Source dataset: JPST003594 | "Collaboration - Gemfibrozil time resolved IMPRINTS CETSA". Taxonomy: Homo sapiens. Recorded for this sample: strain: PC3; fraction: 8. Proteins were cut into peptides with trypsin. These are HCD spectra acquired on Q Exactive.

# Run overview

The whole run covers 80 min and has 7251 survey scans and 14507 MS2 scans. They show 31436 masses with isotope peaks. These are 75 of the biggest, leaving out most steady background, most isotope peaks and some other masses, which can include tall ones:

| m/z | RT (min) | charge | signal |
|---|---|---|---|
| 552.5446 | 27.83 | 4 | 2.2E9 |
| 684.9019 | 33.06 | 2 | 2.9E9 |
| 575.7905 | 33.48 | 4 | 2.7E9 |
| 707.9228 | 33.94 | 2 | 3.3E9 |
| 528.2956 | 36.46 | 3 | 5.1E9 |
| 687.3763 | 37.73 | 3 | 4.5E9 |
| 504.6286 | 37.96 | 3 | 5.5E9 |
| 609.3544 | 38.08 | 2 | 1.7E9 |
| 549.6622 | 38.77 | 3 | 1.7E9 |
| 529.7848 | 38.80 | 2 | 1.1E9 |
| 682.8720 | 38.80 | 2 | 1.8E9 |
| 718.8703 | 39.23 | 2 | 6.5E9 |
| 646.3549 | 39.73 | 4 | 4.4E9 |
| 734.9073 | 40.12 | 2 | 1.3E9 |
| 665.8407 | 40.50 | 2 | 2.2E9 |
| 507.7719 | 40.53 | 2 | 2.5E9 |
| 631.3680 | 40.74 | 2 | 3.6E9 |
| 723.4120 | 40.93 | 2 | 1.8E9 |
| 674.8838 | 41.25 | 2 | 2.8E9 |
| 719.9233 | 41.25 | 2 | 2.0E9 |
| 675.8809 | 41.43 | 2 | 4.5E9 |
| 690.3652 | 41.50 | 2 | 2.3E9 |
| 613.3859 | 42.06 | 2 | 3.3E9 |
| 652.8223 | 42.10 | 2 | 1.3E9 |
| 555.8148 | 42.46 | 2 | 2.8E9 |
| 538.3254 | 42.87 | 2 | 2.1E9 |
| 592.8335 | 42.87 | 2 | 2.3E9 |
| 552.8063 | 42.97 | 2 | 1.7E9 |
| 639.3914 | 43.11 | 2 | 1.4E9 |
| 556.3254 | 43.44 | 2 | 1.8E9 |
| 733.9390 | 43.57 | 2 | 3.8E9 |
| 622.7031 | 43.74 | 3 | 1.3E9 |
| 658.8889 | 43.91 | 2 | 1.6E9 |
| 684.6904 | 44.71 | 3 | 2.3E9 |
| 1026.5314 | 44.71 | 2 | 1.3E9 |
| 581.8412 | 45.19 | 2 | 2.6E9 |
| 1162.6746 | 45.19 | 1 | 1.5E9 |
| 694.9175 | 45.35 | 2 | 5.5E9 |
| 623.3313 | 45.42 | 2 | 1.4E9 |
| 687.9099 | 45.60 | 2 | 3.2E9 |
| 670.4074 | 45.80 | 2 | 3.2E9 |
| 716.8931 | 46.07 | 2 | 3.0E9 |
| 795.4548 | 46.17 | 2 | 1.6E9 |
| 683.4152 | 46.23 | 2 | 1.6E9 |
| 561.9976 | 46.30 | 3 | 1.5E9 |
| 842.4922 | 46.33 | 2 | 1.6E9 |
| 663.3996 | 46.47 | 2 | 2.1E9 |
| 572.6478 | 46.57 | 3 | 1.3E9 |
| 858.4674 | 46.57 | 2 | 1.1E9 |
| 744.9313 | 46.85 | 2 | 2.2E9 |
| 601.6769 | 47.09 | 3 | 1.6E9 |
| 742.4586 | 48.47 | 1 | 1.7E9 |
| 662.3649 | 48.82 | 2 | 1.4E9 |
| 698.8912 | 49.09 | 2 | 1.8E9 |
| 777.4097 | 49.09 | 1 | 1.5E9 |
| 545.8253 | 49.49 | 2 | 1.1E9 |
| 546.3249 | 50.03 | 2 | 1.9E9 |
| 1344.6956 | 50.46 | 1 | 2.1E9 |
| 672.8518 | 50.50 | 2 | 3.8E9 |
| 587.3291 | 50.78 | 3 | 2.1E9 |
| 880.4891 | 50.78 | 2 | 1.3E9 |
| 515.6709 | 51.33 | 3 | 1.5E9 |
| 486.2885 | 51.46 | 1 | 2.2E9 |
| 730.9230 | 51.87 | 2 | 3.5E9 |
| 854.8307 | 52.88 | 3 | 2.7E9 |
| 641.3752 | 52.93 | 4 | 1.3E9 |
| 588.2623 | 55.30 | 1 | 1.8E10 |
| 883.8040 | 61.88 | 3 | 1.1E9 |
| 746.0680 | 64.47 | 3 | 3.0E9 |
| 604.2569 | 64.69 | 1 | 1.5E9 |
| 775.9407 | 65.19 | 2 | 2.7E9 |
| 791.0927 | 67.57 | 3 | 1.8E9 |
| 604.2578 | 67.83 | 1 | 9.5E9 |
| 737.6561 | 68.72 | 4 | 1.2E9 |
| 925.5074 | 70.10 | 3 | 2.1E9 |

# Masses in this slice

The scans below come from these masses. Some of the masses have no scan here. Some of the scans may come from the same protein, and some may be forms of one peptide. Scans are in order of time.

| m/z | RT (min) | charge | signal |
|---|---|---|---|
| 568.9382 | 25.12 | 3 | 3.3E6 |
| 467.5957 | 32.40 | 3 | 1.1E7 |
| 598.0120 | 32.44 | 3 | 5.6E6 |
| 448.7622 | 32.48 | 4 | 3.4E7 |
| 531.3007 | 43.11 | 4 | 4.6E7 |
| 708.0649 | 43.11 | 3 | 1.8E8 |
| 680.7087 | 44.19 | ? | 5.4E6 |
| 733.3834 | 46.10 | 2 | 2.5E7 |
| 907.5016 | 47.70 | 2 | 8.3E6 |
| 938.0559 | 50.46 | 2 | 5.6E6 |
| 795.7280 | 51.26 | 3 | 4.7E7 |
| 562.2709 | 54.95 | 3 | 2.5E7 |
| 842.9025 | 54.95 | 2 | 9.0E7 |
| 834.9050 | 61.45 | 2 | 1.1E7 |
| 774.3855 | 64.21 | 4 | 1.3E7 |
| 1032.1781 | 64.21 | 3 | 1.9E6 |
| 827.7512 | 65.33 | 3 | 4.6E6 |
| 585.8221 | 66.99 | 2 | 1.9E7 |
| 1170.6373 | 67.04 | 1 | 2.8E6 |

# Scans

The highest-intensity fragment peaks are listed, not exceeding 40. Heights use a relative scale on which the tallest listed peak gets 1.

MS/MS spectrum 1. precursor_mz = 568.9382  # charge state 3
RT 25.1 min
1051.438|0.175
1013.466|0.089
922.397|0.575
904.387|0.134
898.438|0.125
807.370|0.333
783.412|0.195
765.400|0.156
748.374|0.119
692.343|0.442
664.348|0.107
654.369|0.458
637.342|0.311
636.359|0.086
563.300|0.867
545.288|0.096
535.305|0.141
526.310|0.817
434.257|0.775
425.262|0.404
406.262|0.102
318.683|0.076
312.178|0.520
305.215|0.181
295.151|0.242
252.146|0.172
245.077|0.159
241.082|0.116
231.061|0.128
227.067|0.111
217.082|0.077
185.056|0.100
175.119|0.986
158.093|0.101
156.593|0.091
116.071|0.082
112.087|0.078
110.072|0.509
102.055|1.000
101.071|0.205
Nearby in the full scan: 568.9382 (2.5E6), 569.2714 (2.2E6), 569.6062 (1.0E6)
Best candidate: (tmtpro)-EEEDDEQTLHR
Assignment confidence: near certain, 99%
From: Immunoglobulin-binding protein 1 (IGBP1, P78318)
Ion assignments: imm. Q = 101.071, imm. E = 102.055, imm. H = 110.072, imm. R-NH3 = 112.087, y(2)++ = 156.593, y(1)-NH3+ = 158.093, y(1)+ = 175.119, int ED-CO = 217.082, int ED-H2O = 227.067, int DD = 231.061, int ED = 245.077, y(2)-NH3+ = 295.151, tag ion = 305.215, y(2)+ = 312.178, y(5)-H2O++ = 318.683, a(1)+ = 406.262, y(3)+ = 425.262, b(1)+ = 434.257, y(4)+ = 526.310, a(2)+ = 535.305, b(2)-H2O+ = 545.288, b(2)+ = 563.300, y(5)-H2O+ = 636.359, y(5)-NH3+ = 637.342, y(5)+ = 654.369, a(3)+ = 664.348, b(3)+ = 692.343, y(6)-H2O+ = 765.400, y(6)+ = 783.412, b(4)+ = 807.370, y(7)+ = 898.438, b(5)-H2O+ = 904.387, b(5)+ = 922.397, y(8)+ = 1013.466, b(6)+ = 1051.438

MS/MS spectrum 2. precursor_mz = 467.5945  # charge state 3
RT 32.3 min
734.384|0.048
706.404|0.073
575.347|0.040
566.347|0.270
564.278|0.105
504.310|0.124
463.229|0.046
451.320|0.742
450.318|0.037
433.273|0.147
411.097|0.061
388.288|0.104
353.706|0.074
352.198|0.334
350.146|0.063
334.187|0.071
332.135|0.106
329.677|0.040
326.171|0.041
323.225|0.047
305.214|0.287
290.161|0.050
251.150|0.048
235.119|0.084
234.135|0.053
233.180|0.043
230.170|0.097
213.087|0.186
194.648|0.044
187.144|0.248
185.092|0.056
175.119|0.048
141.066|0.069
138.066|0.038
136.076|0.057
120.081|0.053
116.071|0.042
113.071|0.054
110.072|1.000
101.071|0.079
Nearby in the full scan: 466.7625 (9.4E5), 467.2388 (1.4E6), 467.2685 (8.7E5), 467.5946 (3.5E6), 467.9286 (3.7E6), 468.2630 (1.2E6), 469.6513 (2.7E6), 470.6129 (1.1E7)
Best candidate: TLHPDLGTDK(tmtpro)
Assignment confidence: near certain, 99%
From: L-lactate dehydrogenase A chain (LDHA, P00338)
Ion assignments: imm. H = 110.072, int PD-CO = 185.092, a(2)+ = 187.144, int PD = 213.087, int HP = 235.119, int LH = 251.150, tag ion = 305.214, int PDL = 326.171, b(3)-H2O+ = 334.187, int HPD = 350.146, b(3)+ = 352.198, y(4)-H2O++ = 353.706, y(1)+ = 451.320, int LHPD = 463.229, b(5)+ = 564.278, y(2)+ = 566.347, y(4)-H2O+ = 706.404, b(7)+ = 734.384

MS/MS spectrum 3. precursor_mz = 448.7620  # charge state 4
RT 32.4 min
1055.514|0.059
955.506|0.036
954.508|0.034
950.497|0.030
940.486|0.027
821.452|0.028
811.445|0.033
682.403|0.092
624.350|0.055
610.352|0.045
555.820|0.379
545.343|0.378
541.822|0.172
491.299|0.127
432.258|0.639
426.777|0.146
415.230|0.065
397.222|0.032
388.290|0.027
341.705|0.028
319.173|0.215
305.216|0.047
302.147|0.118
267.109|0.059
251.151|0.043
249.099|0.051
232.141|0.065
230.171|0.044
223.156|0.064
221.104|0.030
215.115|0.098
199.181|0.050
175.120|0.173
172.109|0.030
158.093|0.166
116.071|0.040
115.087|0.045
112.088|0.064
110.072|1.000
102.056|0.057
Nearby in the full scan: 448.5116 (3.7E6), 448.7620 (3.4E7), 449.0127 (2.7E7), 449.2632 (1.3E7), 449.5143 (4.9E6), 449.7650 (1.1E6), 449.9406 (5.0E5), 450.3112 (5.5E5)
Best candidate: (tmtpro)-K(tmtpro)DEEHILSGR
Assignment confidence: near certain, 99%
From: GPALPP motifs-containing protein 1 (GPALPP1, Q8IXQ4)
Ion assignments: imm. E = 102.056, imm. H = 110.072, imm. R-NH3 = 112.088, y(1)-NH3+ = 158.093, y(1)+ = 175.120, y(2)-NH3+ = 215.115, int HI-CO = 223.156, y(2)+ = 232.141, int EH-H2O = 249.099, int HI = 251.151, int EH = 267.109, y(3)-NH3+ = 302.147, tag ion = 305.216, y(3)+ = 319.173, y(6)++ = 341.705, y(7)-H2O++ = 397.222, y(4)-NH3+ = 415.230, b(2)++ = 426.777, y(4)+ = 432.258, b(3)++ = 491.299, y(5)+ = 545.343, b(4)++ = 555.820, b(5)++ = 624.350, y(6)+ = 682.403, y(7)+ = 811.445, y(8)+ = 940.486, y(9)+ = 1055.514

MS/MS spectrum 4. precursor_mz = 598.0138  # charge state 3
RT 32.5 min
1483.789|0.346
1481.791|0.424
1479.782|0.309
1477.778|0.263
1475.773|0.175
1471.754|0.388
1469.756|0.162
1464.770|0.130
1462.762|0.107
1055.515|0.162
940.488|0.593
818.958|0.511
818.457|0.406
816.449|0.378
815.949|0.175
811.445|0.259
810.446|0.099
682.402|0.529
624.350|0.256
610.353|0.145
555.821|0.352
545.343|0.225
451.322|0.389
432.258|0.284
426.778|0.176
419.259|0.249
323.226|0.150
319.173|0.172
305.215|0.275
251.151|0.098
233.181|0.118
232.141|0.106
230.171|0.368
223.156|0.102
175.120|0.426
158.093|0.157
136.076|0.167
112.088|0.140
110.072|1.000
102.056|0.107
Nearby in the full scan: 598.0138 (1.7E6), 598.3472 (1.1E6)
The same neutral mass as scan 3, in a different charge state and at about the same time. The peaks in common include that scan's y(2)+, y(3)+, y(4)+, y(5)+, y(6)+, y(7)+, y(8)+ and y(9)+.
Best candidate: (tmtpro)-K(tmtpro)DEEHILSGR
Assignment confidence: near certain, 99%
From: GPALPP motifs-containing protein 1 (GPALPP1, Q8IXQ4)
Ion assignments: imm. E = 102.056, imm. H = 110.072, imm. R-NH3 = 112.088, y(1)-NH3+ = 158.093, y(1)+ = 175.120, int HI-CO = 223.156, y(2)+ = 232.141, int HI = 251.151, tag ion = 305.215, y(3)+ = 319.173, b(2)++ = 426.778, y(4)+ = 432.258, y(5)+ = 545.343, b(4)++ = 555.821, b(5)++ = 624.350, y(6)+ = 682.402, y(7)+ = 811.445, y(8)+ = 940.488, y(9)+ = 1055.515

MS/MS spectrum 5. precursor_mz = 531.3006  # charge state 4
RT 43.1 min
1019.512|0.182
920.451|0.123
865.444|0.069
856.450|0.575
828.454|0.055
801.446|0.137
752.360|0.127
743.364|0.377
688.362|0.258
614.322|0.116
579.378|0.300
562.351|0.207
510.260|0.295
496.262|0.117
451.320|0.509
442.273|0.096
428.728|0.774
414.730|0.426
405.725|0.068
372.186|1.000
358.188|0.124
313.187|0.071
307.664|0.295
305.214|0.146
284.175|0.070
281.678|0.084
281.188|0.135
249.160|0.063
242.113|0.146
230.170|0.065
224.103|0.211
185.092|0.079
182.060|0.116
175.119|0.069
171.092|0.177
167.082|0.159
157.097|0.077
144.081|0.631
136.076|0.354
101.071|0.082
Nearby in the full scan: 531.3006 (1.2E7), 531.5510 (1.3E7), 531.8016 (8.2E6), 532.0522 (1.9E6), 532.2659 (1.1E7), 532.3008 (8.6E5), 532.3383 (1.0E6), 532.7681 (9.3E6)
Best candidate: (tmtpro)-HGDEIYIAPSGVQK(tmtpro)
Assignment confidence: near certain, 99%
From: Methylthioribulose-1-phosphate dehydratase (APIP, Q96GX9)
Ion assignments: imm. Q = 101.071, imm. Y = 136.076, int GV = 157.097, int PS-H2O = 167.082, int PS = 185.092, int PSG-H2O = 224.103, int PSG = 242.113, y(2)-NH3++ = 281.678, tag ion = 305.214, b(3)++ = 307.664, b(4)++ = 372.186, b(5)++ = 428.728, b(1)+ = 442.273, y(1)+ = 451.320, b(6)++ = 510.260, y(2)-NH3+ = 562.351, y(2)+ = 579.378, b(3)+ = 614.322, b(4)+ = 743.364, a(5)+ = 828.454, b(5)+ = 856.450, b(6)+ = 1019.512

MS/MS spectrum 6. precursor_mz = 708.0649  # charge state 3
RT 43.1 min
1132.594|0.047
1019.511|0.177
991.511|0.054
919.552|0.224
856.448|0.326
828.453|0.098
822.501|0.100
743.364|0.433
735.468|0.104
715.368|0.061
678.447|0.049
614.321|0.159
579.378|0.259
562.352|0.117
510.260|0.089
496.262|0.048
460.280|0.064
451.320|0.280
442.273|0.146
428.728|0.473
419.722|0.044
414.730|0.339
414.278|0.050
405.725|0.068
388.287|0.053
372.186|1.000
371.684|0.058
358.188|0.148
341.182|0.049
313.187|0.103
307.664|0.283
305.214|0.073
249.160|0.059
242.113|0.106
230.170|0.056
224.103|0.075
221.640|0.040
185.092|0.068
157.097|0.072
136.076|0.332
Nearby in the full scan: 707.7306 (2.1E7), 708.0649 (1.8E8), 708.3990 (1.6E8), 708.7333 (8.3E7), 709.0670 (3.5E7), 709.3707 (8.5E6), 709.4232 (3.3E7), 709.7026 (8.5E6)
The same neutral mass as scan 5, in a different charge state and at about the same time. Recurring here: scan 5's b(4)+, b(4)++, b(5)+, b(5)++, b(6)+, b(6)++, y(1)+ and y(2)+.
Best candidate: (tmtpro)-HGDEIYIAPSGVQK(tmtpro)
Assignment confidence: near certain, 99%
From: Methylthioribulose-1-phosphate dehydratase (APIP, Q96GX9)
Ion assignments: imm. Y = 136.076, int GV = 157.097, int PS = 185.092, b(1)++ = 221.640, int PSG-H2O = 224.103, int PSG = 242.113, tag ion = 305.214, b(3)++ = 307.664, int PSGV = 341.182, b(4)++ = 372.186, a(1)+ = 414.278, b(5)-H2O++ = 419.722, b(5)++ = 428.728, b(1)+ = 442.273, y(1)+ = 451.320, y(6)++ = 460.280, b(6)++ = 510.260, y(2)-NH3+ = 562.352, y(2)+ = 579.378, b(3)+ = 614.321, y(3)+ = 678.447, a(4)+ = 715.368, y(4)+ = 735.468, b(4)+ = 743.364, y(5)+ = 822.501, a(5)+ = 828.453, b(5)+ = 856.448, y(6)+ = 919.552, a(6)+ = 991.511, b(6)+ = 1019.511, b(7)+ = 1132.594

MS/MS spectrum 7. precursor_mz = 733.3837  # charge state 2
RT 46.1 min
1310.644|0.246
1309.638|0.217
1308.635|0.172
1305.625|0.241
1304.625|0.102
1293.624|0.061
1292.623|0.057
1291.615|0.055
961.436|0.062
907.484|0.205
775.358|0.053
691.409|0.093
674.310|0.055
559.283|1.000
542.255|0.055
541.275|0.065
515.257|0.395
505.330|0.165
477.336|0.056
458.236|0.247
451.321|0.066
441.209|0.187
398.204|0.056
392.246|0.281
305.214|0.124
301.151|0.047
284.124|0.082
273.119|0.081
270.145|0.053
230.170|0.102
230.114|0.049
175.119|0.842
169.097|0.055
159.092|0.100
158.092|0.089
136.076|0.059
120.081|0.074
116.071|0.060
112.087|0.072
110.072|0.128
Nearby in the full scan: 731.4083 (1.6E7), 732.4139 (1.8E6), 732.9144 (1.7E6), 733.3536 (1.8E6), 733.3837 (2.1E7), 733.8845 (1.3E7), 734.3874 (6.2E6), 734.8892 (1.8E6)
Best candidate: (tmtpro)-SIWTDTPADR
Assignment confidence: near certain, 99%
From: GPALPP motifs-containing protein 1 (GPALPP1, Q8IXQ4)
Ion assignments: imm. R-NH3 = 112.087, y(1)-NH3+ = 158.092, imm. W = 159.092, int PA = 169.097, y(1)+ = 175.119, int TPA = 270.145, y(2)-NH3+ = 273.119, int PAD = 284.124, tag ion = 305.214, b(1)+ = 392.246, y(4)-NH3+ = 441.209, y(4)+ = 458.236, a(2)+ = 477.336, b(2)+ = 505.330, y(5)-H2O+ = 541.275, y(5)-NH3+ = 542.255, y(5)+ = 559.283, y(6)+ = 674.310, b(3)+ = 691.409, y(7)+ = 775.358, b(5)+ = 907.484, y(8)+ = 961.436

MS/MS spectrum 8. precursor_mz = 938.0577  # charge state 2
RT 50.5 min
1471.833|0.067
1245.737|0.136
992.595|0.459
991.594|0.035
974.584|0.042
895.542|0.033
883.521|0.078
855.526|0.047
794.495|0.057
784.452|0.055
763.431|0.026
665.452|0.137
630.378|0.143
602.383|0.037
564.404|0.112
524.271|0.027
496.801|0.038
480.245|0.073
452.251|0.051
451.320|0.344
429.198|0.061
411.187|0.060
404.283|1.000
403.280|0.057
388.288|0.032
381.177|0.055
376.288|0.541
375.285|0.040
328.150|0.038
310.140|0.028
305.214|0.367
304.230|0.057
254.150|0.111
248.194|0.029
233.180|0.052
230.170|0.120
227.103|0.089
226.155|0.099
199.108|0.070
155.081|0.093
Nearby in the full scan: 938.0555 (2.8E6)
Best candidate: (tmtpro)-VPEPGVPTETIK(tmtpro)
Assignment confidence: near certain, 99%
From: Cyclin-dependent kinase 6 (CDK6, Q00534)
Ion assignments: int PG = 155.081, int PT = 199.108, int PE = 227.103, int PGV = 254.150, tag ion = 305.214, int PTE-H2O = 310.140, int PTE = 328.150, a(1)+ = 376.288, int PEPG = 381.177, b(1)+ = 404.283, int PTET = 429.198, y(1)+ = 451.320, int PGVPT = 452.251, int PEPGV = 480.245, y(6)++ = 496.801, y(2)+ = 564.404, a(3)+ = 602.383, b(3)+ = 630.378, y(3)+ = 665.452, b(5)+ = 784.452, y(4)+ = 794.495, a(6)+ = 855.526, b(6)+ = 883.521, y(5)+ = 895.542, y(6)-H2O+ = 974.584, y(6)+ = 992.595, y(9)+ = 1245.737, y(11)+ = 1471.833

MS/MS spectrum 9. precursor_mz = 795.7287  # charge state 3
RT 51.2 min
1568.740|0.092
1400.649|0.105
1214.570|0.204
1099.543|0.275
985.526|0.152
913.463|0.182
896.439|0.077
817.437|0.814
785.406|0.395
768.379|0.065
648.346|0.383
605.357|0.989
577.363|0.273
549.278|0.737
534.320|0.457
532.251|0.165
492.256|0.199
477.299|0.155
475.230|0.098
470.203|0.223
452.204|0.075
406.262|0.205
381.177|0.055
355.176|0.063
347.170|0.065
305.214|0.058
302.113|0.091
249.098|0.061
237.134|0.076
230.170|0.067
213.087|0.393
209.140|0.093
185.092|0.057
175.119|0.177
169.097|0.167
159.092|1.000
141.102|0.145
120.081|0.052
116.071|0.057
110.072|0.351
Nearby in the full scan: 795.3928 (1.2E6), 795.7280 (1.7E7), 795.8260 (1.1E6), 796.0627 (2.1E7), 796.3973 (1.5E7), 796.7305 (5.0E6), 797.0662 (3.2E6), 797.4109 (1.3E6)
Best candidate: (tmtpro)-TAGAPDPAWDWQHVGPGYR
Assignment confidence: near certain, 99%
From: Nucleolar protein 3 (NOL3, O60936)
Ion assignments: imm. H = 110.072, int AP-CO = 141.102, imm. W = 159.092, int AP = 169.097, y(1)+ = 175.119, int PD-CO = 185.092, int HV-CO = 209.140, int PD = 213.087, int HV = 237.134, int WD = 302.113, tag ion = 305.214, int PAW = 355.176, int APDP = 381.177, b(1)+ = 406.262, int WQH = 452.204, int DPAW = 470.203, y(4)-NH3+ = 475.230, b(2)+ = 477.299, y(4)+ = 492.256, y(5)-NH3+ = 532.251, b(3)+ = 534.320, y(5)+ = 549.278, a(4)+ = 577.363, b(4)+ = 605.357, y(6)+ = 648.346, y(7)-NH3+ = 768.379, y(7)+ = 785.406, b(6)+ = 817.437, y(8)-NH3+ = 896.439, y(8)+ = 913.463, b(8)+ = 985.526, y(9)+ = 1099.543, y(10)+ = 1214.570, y(11)+ = 1400.649, y(13)+ = 1568.740

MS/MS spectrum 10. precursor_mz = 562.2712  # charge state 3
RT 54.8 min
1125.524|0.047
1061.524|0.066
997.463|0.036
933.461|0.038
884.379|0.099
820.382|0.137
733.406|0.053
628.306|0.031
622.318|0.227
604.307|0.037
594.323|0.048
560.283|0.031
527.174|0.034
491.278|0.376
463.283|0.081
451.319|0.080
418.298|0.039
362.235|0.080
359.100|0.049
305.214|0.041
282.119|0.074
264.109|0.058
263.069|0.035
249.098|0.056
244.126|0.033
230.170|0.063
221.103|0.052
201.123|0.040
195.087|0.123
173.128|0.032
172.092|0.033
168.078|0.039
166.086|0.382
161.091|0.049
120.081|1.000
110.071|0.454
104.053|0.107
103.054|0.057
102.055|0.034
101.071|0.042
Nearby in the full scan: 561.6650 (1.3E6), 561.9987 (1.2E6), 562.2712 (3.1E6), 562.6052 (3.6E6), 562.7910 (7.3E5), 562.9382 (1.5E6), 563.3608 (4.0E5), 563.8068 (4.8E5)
Best candidate: (tmtpro)-GEMM(ox)DLQHGSLF
Assignment confidence: near certain, 99%
From: L-lactate dehydrogenase A chain (LDHA, P00338) (or a close relative)
Ion assignments: imm. Q = 101.071, imm. E = 102.055, imm. M = 104.053, imm. H = 110.071, imm. F = 120.081, y(1)+ = 166.086, int SL-CO = 173.128, int HG = 195.087, int SL = 201.123, int M(ox)D = 263.069, int HGS-H2O = 264.109, int HGS = 282.119, tag ion = 305.214, b(1)+ = 362.235, a(2)+ = 463.283, b(2)+ = 491.278, y(5)+ = 560.283, a(3)+ = 594.323, b(3)-H2O+ = 604.307, b(3)+ = 622.318, b(5)-CH4SO+ = 820.382, b(5)+ = 884.379, b(6)-CH4SO+ = 933.461, b(6)+ = 997.463, b(7)-CH4SO+ = 1061.524, b(7)+ = 1125.524

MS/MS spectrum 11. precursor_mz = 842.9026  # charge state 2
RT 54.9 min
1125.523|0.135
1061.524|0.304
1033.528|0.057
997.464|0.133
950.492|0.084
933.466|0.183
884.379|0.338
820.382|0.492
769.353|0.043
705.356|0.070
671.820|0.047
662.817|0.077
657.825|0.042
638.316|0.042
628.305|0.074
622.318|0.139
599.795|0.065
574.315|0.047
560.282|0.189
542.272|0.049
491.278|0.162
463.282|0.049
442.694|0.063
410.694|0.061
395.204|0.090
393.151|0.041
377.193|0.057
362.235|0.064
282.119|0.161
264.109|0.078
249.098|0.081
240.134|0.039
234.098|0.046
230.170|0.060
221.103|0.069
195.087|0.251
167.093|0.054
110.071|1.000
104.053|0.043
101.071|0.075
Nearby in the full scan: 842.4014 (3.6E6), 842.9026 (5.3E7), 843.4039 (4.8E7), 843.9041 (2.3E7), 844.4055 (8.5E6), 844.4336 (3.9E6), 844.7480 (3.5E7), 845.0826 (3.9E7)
Same neutral mass as scan 10, in a different charge state and at about the same time. Recurring here: scan 10's b(1)+, b(2)+, b(3)+, b(5)+, b(6)+, b(7)+ and y(5)+.
Best candidate: (tmtpro)-GEMM(ox)DLQHGSLF
Assignment confidence: likely, 80%
Other possibilities: (tmtpro)-GEM(ox)MDLQHGSLF (long shot, 15%)
The site of the modification is ambiguous.
From: L-lactate dehydrogenase A chain (LDHA, P00338) (or a close relative)
Ion assignments, taking the likeliest candidate: imm. Q = 101.071, imm. M = 104.053, imm. H = 110.071, int HG-CO = 167.093, int HG = 195.087, int HGS-H2O = 264.109, int HGS = 282.119, b(1)+ = 362.235, int HGSL = 395.204, a(2)+ = 463.282, b(2)+ = 491.278, y(5)-H2O+ = 542.272, y(5)+ = 560.282, b(3)+ = 622.318, b(4)-CH4SO+ = 705.356, b(4)+ = 769.353, b(5)-CH4SO+ = 820.382, b(5)+ = 884.379, b(6)-CH4SO+ = 933.466, b(6)+ = 997.464, b(7)-CH4SO+ = 1061.524, b(7)+ = 1125.523

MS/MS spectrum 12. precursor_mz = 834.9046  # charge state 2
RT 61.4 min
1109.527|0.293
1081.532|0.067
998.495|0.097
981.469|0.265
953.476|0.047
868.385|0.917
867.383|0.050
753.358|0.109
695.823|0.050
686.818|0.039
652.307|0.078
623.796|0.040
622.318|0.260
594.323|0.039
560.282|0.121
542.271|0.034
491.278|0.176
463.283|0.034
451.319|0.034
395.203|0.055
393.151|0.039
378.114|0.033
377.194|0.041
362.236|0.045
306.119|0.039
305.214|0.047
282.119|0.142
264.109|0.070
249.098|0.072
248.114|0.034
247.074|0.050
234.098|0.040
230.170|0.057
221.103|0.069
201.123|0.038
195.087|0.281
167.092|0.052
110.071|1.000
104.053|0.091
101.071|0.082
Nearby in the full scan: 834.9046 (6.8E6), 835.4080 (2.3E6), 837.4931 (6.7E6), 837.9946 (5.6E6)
Against scan 10, this peptide measures about 16.00 Da lighter. Recurring here: scan 10's b(1)+, b(2)+, b(3)+ and y(5)+. Moved by the same mass: that scan's b(5)+ to 868.385, b(6)+ to 981.469, b(7)+ to 1109.527.
Best candidate: (tmtpro)-GEMMDLQHGSLF
Assignment confidence: near certain, 99%
From: L-lactate dehydrogenase A chain (LDHA, P00338) (or a close relative)
Ion assignments: imm. Q = 101.071, imm. M = 104.053, imm. H = 110.071, int HG-CO = 167.092, int HG = 195.087, int SL = 201.123, int MD = 247.074, int HGS-H2O = 264.109, int HGS = 282.119, tag ion = 305.214, b(1)+ = 362.236, int MMD = 378.114, int HGSL = 395.203, a(2)+ = 463.283, b(2)+ = 491.278, y(5)-H2O+ = 542.271, y(5)+ = 560.282, a(3)+ = 594.323, b(3)+ = 622.318, b(8)++ = 623.796, b(9)++ = 652.307, b(10)-H2O++ = 686.818, b(10)++ = 695.823, b(4)+ = 753.358, b(5)+ = 868.385, a(6)+ = 953.476, b(6)+ = 981.469, a(7)+ = 1081.532, b(7)+ = 1109.527

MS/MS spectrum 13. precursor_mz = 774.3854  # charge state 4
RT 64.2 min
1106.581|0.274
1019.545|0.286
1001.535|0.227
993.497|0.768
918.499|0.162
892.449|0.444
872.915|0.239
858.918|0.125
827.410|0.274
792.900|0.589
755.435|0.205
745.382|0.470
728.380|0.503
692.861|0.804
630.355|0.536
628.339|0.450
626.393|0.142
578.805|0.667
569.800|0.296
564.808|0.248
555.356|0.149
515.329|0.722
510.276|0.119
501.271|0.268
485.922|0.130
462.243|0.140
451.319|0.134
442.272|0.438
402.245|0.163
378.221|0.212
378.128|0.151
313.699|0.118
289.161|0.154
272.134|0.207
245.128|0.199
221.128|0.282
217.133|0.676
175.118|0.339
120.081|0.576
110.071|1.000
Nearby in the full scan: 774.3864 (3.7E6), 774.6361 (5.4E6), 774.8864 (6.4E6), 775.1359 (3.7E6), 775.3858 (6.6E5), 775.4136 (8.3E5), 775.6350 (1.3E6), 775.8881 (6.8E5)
Best candidate: (tmtpro)-HLAEYTHVEAEC(cam)PFLTFDDLLNR
Assignment confidence: near certain, 99%
From: Asparagine--tRNA ligase, cytoplasmic (NARS1, O43776)
Ion assignments: imm. H = 110.071, imm. F = 120.081, y(1)+ = 175.118, int PF-CO = 217.133, int PF = 245.128, y(2)-NH3+ = 272.134, y(2)+ = 289.161, b(3)++ = 313.699, int FDD = 378.128, b(4)++ = 378.221, y(3)+ = 402.245, b(1)+ = 442.272, b(9)+++ = 462.243, b(10)+++ = 485.922, b(6)-H2O++ = 501.271, b(6)++ = 510.276, y(4)+ = 515.329, b(2)+ = 555.356, b(7)-H2O++ = 569.800, b(7)++ = 578.805, b(3)+ = 626.393, b(8)++ = 628.339, y(5)+ = 630.355, b(9)++ = 692.861, b(10)++ = 728.380, y(6)+ = 745.382, b(4)+ = 755.435, b(11)++ = 792.900, b(12)++ = 872.915, y(7)+ = 892.449, b(5)+ = 918.499, y(8)+ = 993.497, b(6)-H2O+ = 1001.535, b(6)+ = 1019.545, y(9)+ = 1106.581

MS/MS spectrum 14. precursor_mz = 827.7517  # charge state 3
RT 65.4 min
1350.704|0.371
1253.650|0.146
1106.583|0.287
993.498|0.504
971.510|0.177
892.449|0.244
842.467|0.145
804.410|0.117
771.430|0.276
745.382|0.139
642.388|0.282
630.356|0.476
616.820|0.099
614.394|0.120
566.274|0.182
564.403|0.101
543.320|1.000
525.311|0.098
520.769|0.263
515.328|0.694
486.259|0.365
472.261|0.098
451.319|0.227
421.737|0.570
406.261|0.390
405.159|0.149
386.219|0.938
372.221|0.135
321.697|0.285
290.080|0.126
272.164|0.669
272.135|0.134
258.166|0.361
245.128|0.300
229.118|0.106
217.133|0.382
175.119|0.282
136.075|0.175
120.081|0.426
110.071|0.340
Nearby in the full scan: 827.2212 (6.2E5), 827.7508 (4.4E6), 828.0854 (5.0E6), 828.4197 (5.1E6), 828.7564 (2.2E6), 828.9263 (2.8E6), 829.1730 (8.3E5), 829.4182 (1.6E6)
Against scan 13, this peptide measures about 613.28 Da lighter. Shared peaks include scan 13's y(1)+, y(4)+, y(5)+, y(6)+, y(7)+, y(8)+ and y(9)+. Shifted by that mass, divided by the ion's charge: that scan's b(6)+ to 406.261 (b(1)+ here), b(7)++ to 272.164 (b(2)++ here), b(8)++ to 321.697 (b(3)++ here), b(9)++ to 386.219 (b(4)++ here), b(10)++ to 421.737 (b(5)++ here).
Best candidate: (tmtpro)-THVEAEC(cam)PFLTFDDLLNR
Assignment confidence: near certain, 99%
From: Asparagine--tRNA ligase, cytoplasmic (NARS1, O43776)
Ion assignments: imm. H = 110.071, imm. F = 120.081, y(1)+ = 175.119, int PF-CO = 217.133, int VE = 229.118, int PF = 245.128, y(4)++ = 258.166, y(2)-NH3+ = 272.135, b(2)++ = 272.164, int EC(cam) = 290.080, b(3)++ = 321.697, b(4)++ = 386.219, int C(cam)PF = 405.159, b(1)+ = 406.261, b(5)++ = 421.737, b(6)++ = 486.259, y(4)+ = 515.328, b(2)-H2O+ = 525.311, b(2)+ = 543.320, b(7)++ = 566.274, a(3)+ = 614.394, y(5)+ = 630.356, b(3)+ = 642.388, y(6)+ = 745.382, b(4)+ = 771.430, b(5)+ = 842.467, y(7)+ = 892.449, b(6)+ = 971.510, y(8)+ = 993.498, y(9)+ = 1106.583, y(10)+ = 1253.650, y(11)+ = 1350.704

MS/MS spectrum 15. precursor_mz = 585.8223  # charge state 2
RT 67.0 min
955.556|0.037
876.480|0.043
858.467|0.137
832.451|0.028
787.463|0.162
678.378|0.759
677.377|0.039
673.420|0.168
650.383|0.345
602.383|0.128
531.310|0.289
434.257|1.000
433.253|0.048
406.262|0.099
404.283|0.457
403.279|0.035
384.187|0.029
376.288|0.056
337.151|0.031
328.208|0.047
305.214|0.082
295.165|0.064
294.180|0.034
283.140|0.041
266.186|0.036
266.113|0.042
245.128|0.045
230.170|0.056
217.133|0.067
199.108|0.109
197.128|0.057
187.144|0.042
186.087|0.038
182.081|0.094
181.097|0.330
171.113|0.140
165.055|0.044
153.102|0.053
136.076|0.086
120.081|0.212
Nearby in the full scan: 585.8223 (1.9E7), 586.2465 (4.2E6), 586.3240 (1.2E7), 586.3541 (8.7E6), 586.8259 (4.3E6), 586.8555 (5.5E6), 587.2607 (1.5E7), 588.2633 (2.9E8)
Best candidate: (tmtpro)-EPFPTIY
Assignment confidence: very likely, 95%
From: Asparagine--tRNA ligase, cytoplasmic (NARS1, O43776)
Ion assignments: imm. F = 120.081, imm. Y = 136.076, int PT-CO = 171.113, int PT-H2O = 181.097, y(1)+ = 182.081, int PT = 199.108, int PF-CO = 217.133, int PF = 245.128, y(2)+ = 295.165, tag ion = 305.214, a(1)+ = 406.262, b(1)+ = 434.257, b(2)+ = 531.310, a(3)+ = 650.383, b(3)+ = 678.378, b(5)-H2O+ = 858.467, b(5)+ = 876.480

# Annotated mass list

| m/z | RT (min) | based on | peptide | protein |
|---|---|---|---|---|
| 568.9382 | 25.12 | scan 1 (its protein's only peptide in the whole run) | (tmtpro)-EEEDDEQTLHR | IGBP1 (rests on one peptide) |
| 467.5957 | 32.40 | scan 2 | TLHPDLGTDK(tmtpro) | LDHA |
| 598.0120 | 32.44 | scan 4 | (tmtpro)-K(tmtpro)DEEHILSGR | GPALPP1 |
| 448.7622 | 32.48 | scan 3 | (tmtpro)-K(tmtpro)DEEHILSGR | GPALPP1 |
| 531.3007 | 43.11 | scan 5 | (tmtpro)-HGDEIYIAPSGVQK(tmtpro) | APIP |
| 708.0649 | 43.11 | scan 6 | (tmtpro)-HGDEIYIAPSGVQK(tmtpro) | APIP |
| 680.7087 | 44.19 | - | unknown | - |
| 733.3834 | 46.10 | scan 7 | (tmtpro)-SIWTDTPADR | GPALPP1 |
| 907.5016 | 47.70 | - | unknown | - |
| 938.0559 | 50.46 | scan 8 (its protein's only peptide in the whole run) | (tmtpro)-VPEPGVPTETIK(tmtpro) | CDK6 (rests on one peptide) |
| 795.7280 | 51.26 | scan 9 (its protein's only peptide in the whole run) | (tmtpro)-TAGAPDPAWDWQHVGPGYR | NOL3 (rests on one peptide) |
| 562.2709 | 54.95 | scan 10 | (tmtpro)-GEMM(ox)DLQHGSLF | LDHA (or a close relative) |
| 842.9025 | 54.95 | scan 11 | (tmtpro)-GEMM(ox)DLQHGSLF (site uncertain) | LDHA (or a close relative) |
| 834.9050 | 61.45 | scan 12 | (tmtpro)-GEMMDLQHGSLF | LDHA (or a close relative) |
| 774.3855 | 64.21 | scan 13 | (tmtpro)-HLAEYTHVEAEC(cam)PFLTFDDLLNR | NARS1 |
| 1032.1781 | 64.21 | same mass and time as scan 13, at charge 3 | (tmtpro)-HLAEYTHVEAEC(cam)PFLTFDDLLNR | NARS1 |
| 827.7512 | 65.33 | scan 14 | (tmtpro)-THVEAEC(cam)PFLTFDDLLNR | NARS1 |
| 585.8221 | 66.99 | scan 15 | (tmtpro)-EPFPTIY | NARS1 |
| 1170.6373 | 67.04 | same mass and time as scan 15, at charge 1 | (tmtpro)-EPFPTIY | NARS1 |

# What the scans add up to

- Scans 2, 10, 11 and 12: 2 peptides of L-lactate dehydrogenase A chain (LDHA, P00338). These scans cover residues 60-71 and 213-222 of its 332 residues. 1 of the peptides could also come from a close relative.
- Scans 3, 4 and 7: 2 peptides of GPALPP motifs-containing protein 1 (GPALPP1, Q8IXQ4). These scans cover residues 221-230 and 247-256 of its 340 residues.
- Scans 13, 14 and 15: 3 peptides of Asparagine--tRNA ligase, cytoplasmic (NARS1, O43776). These scans cover residues 39-45 and 331-353 of its 548 residues.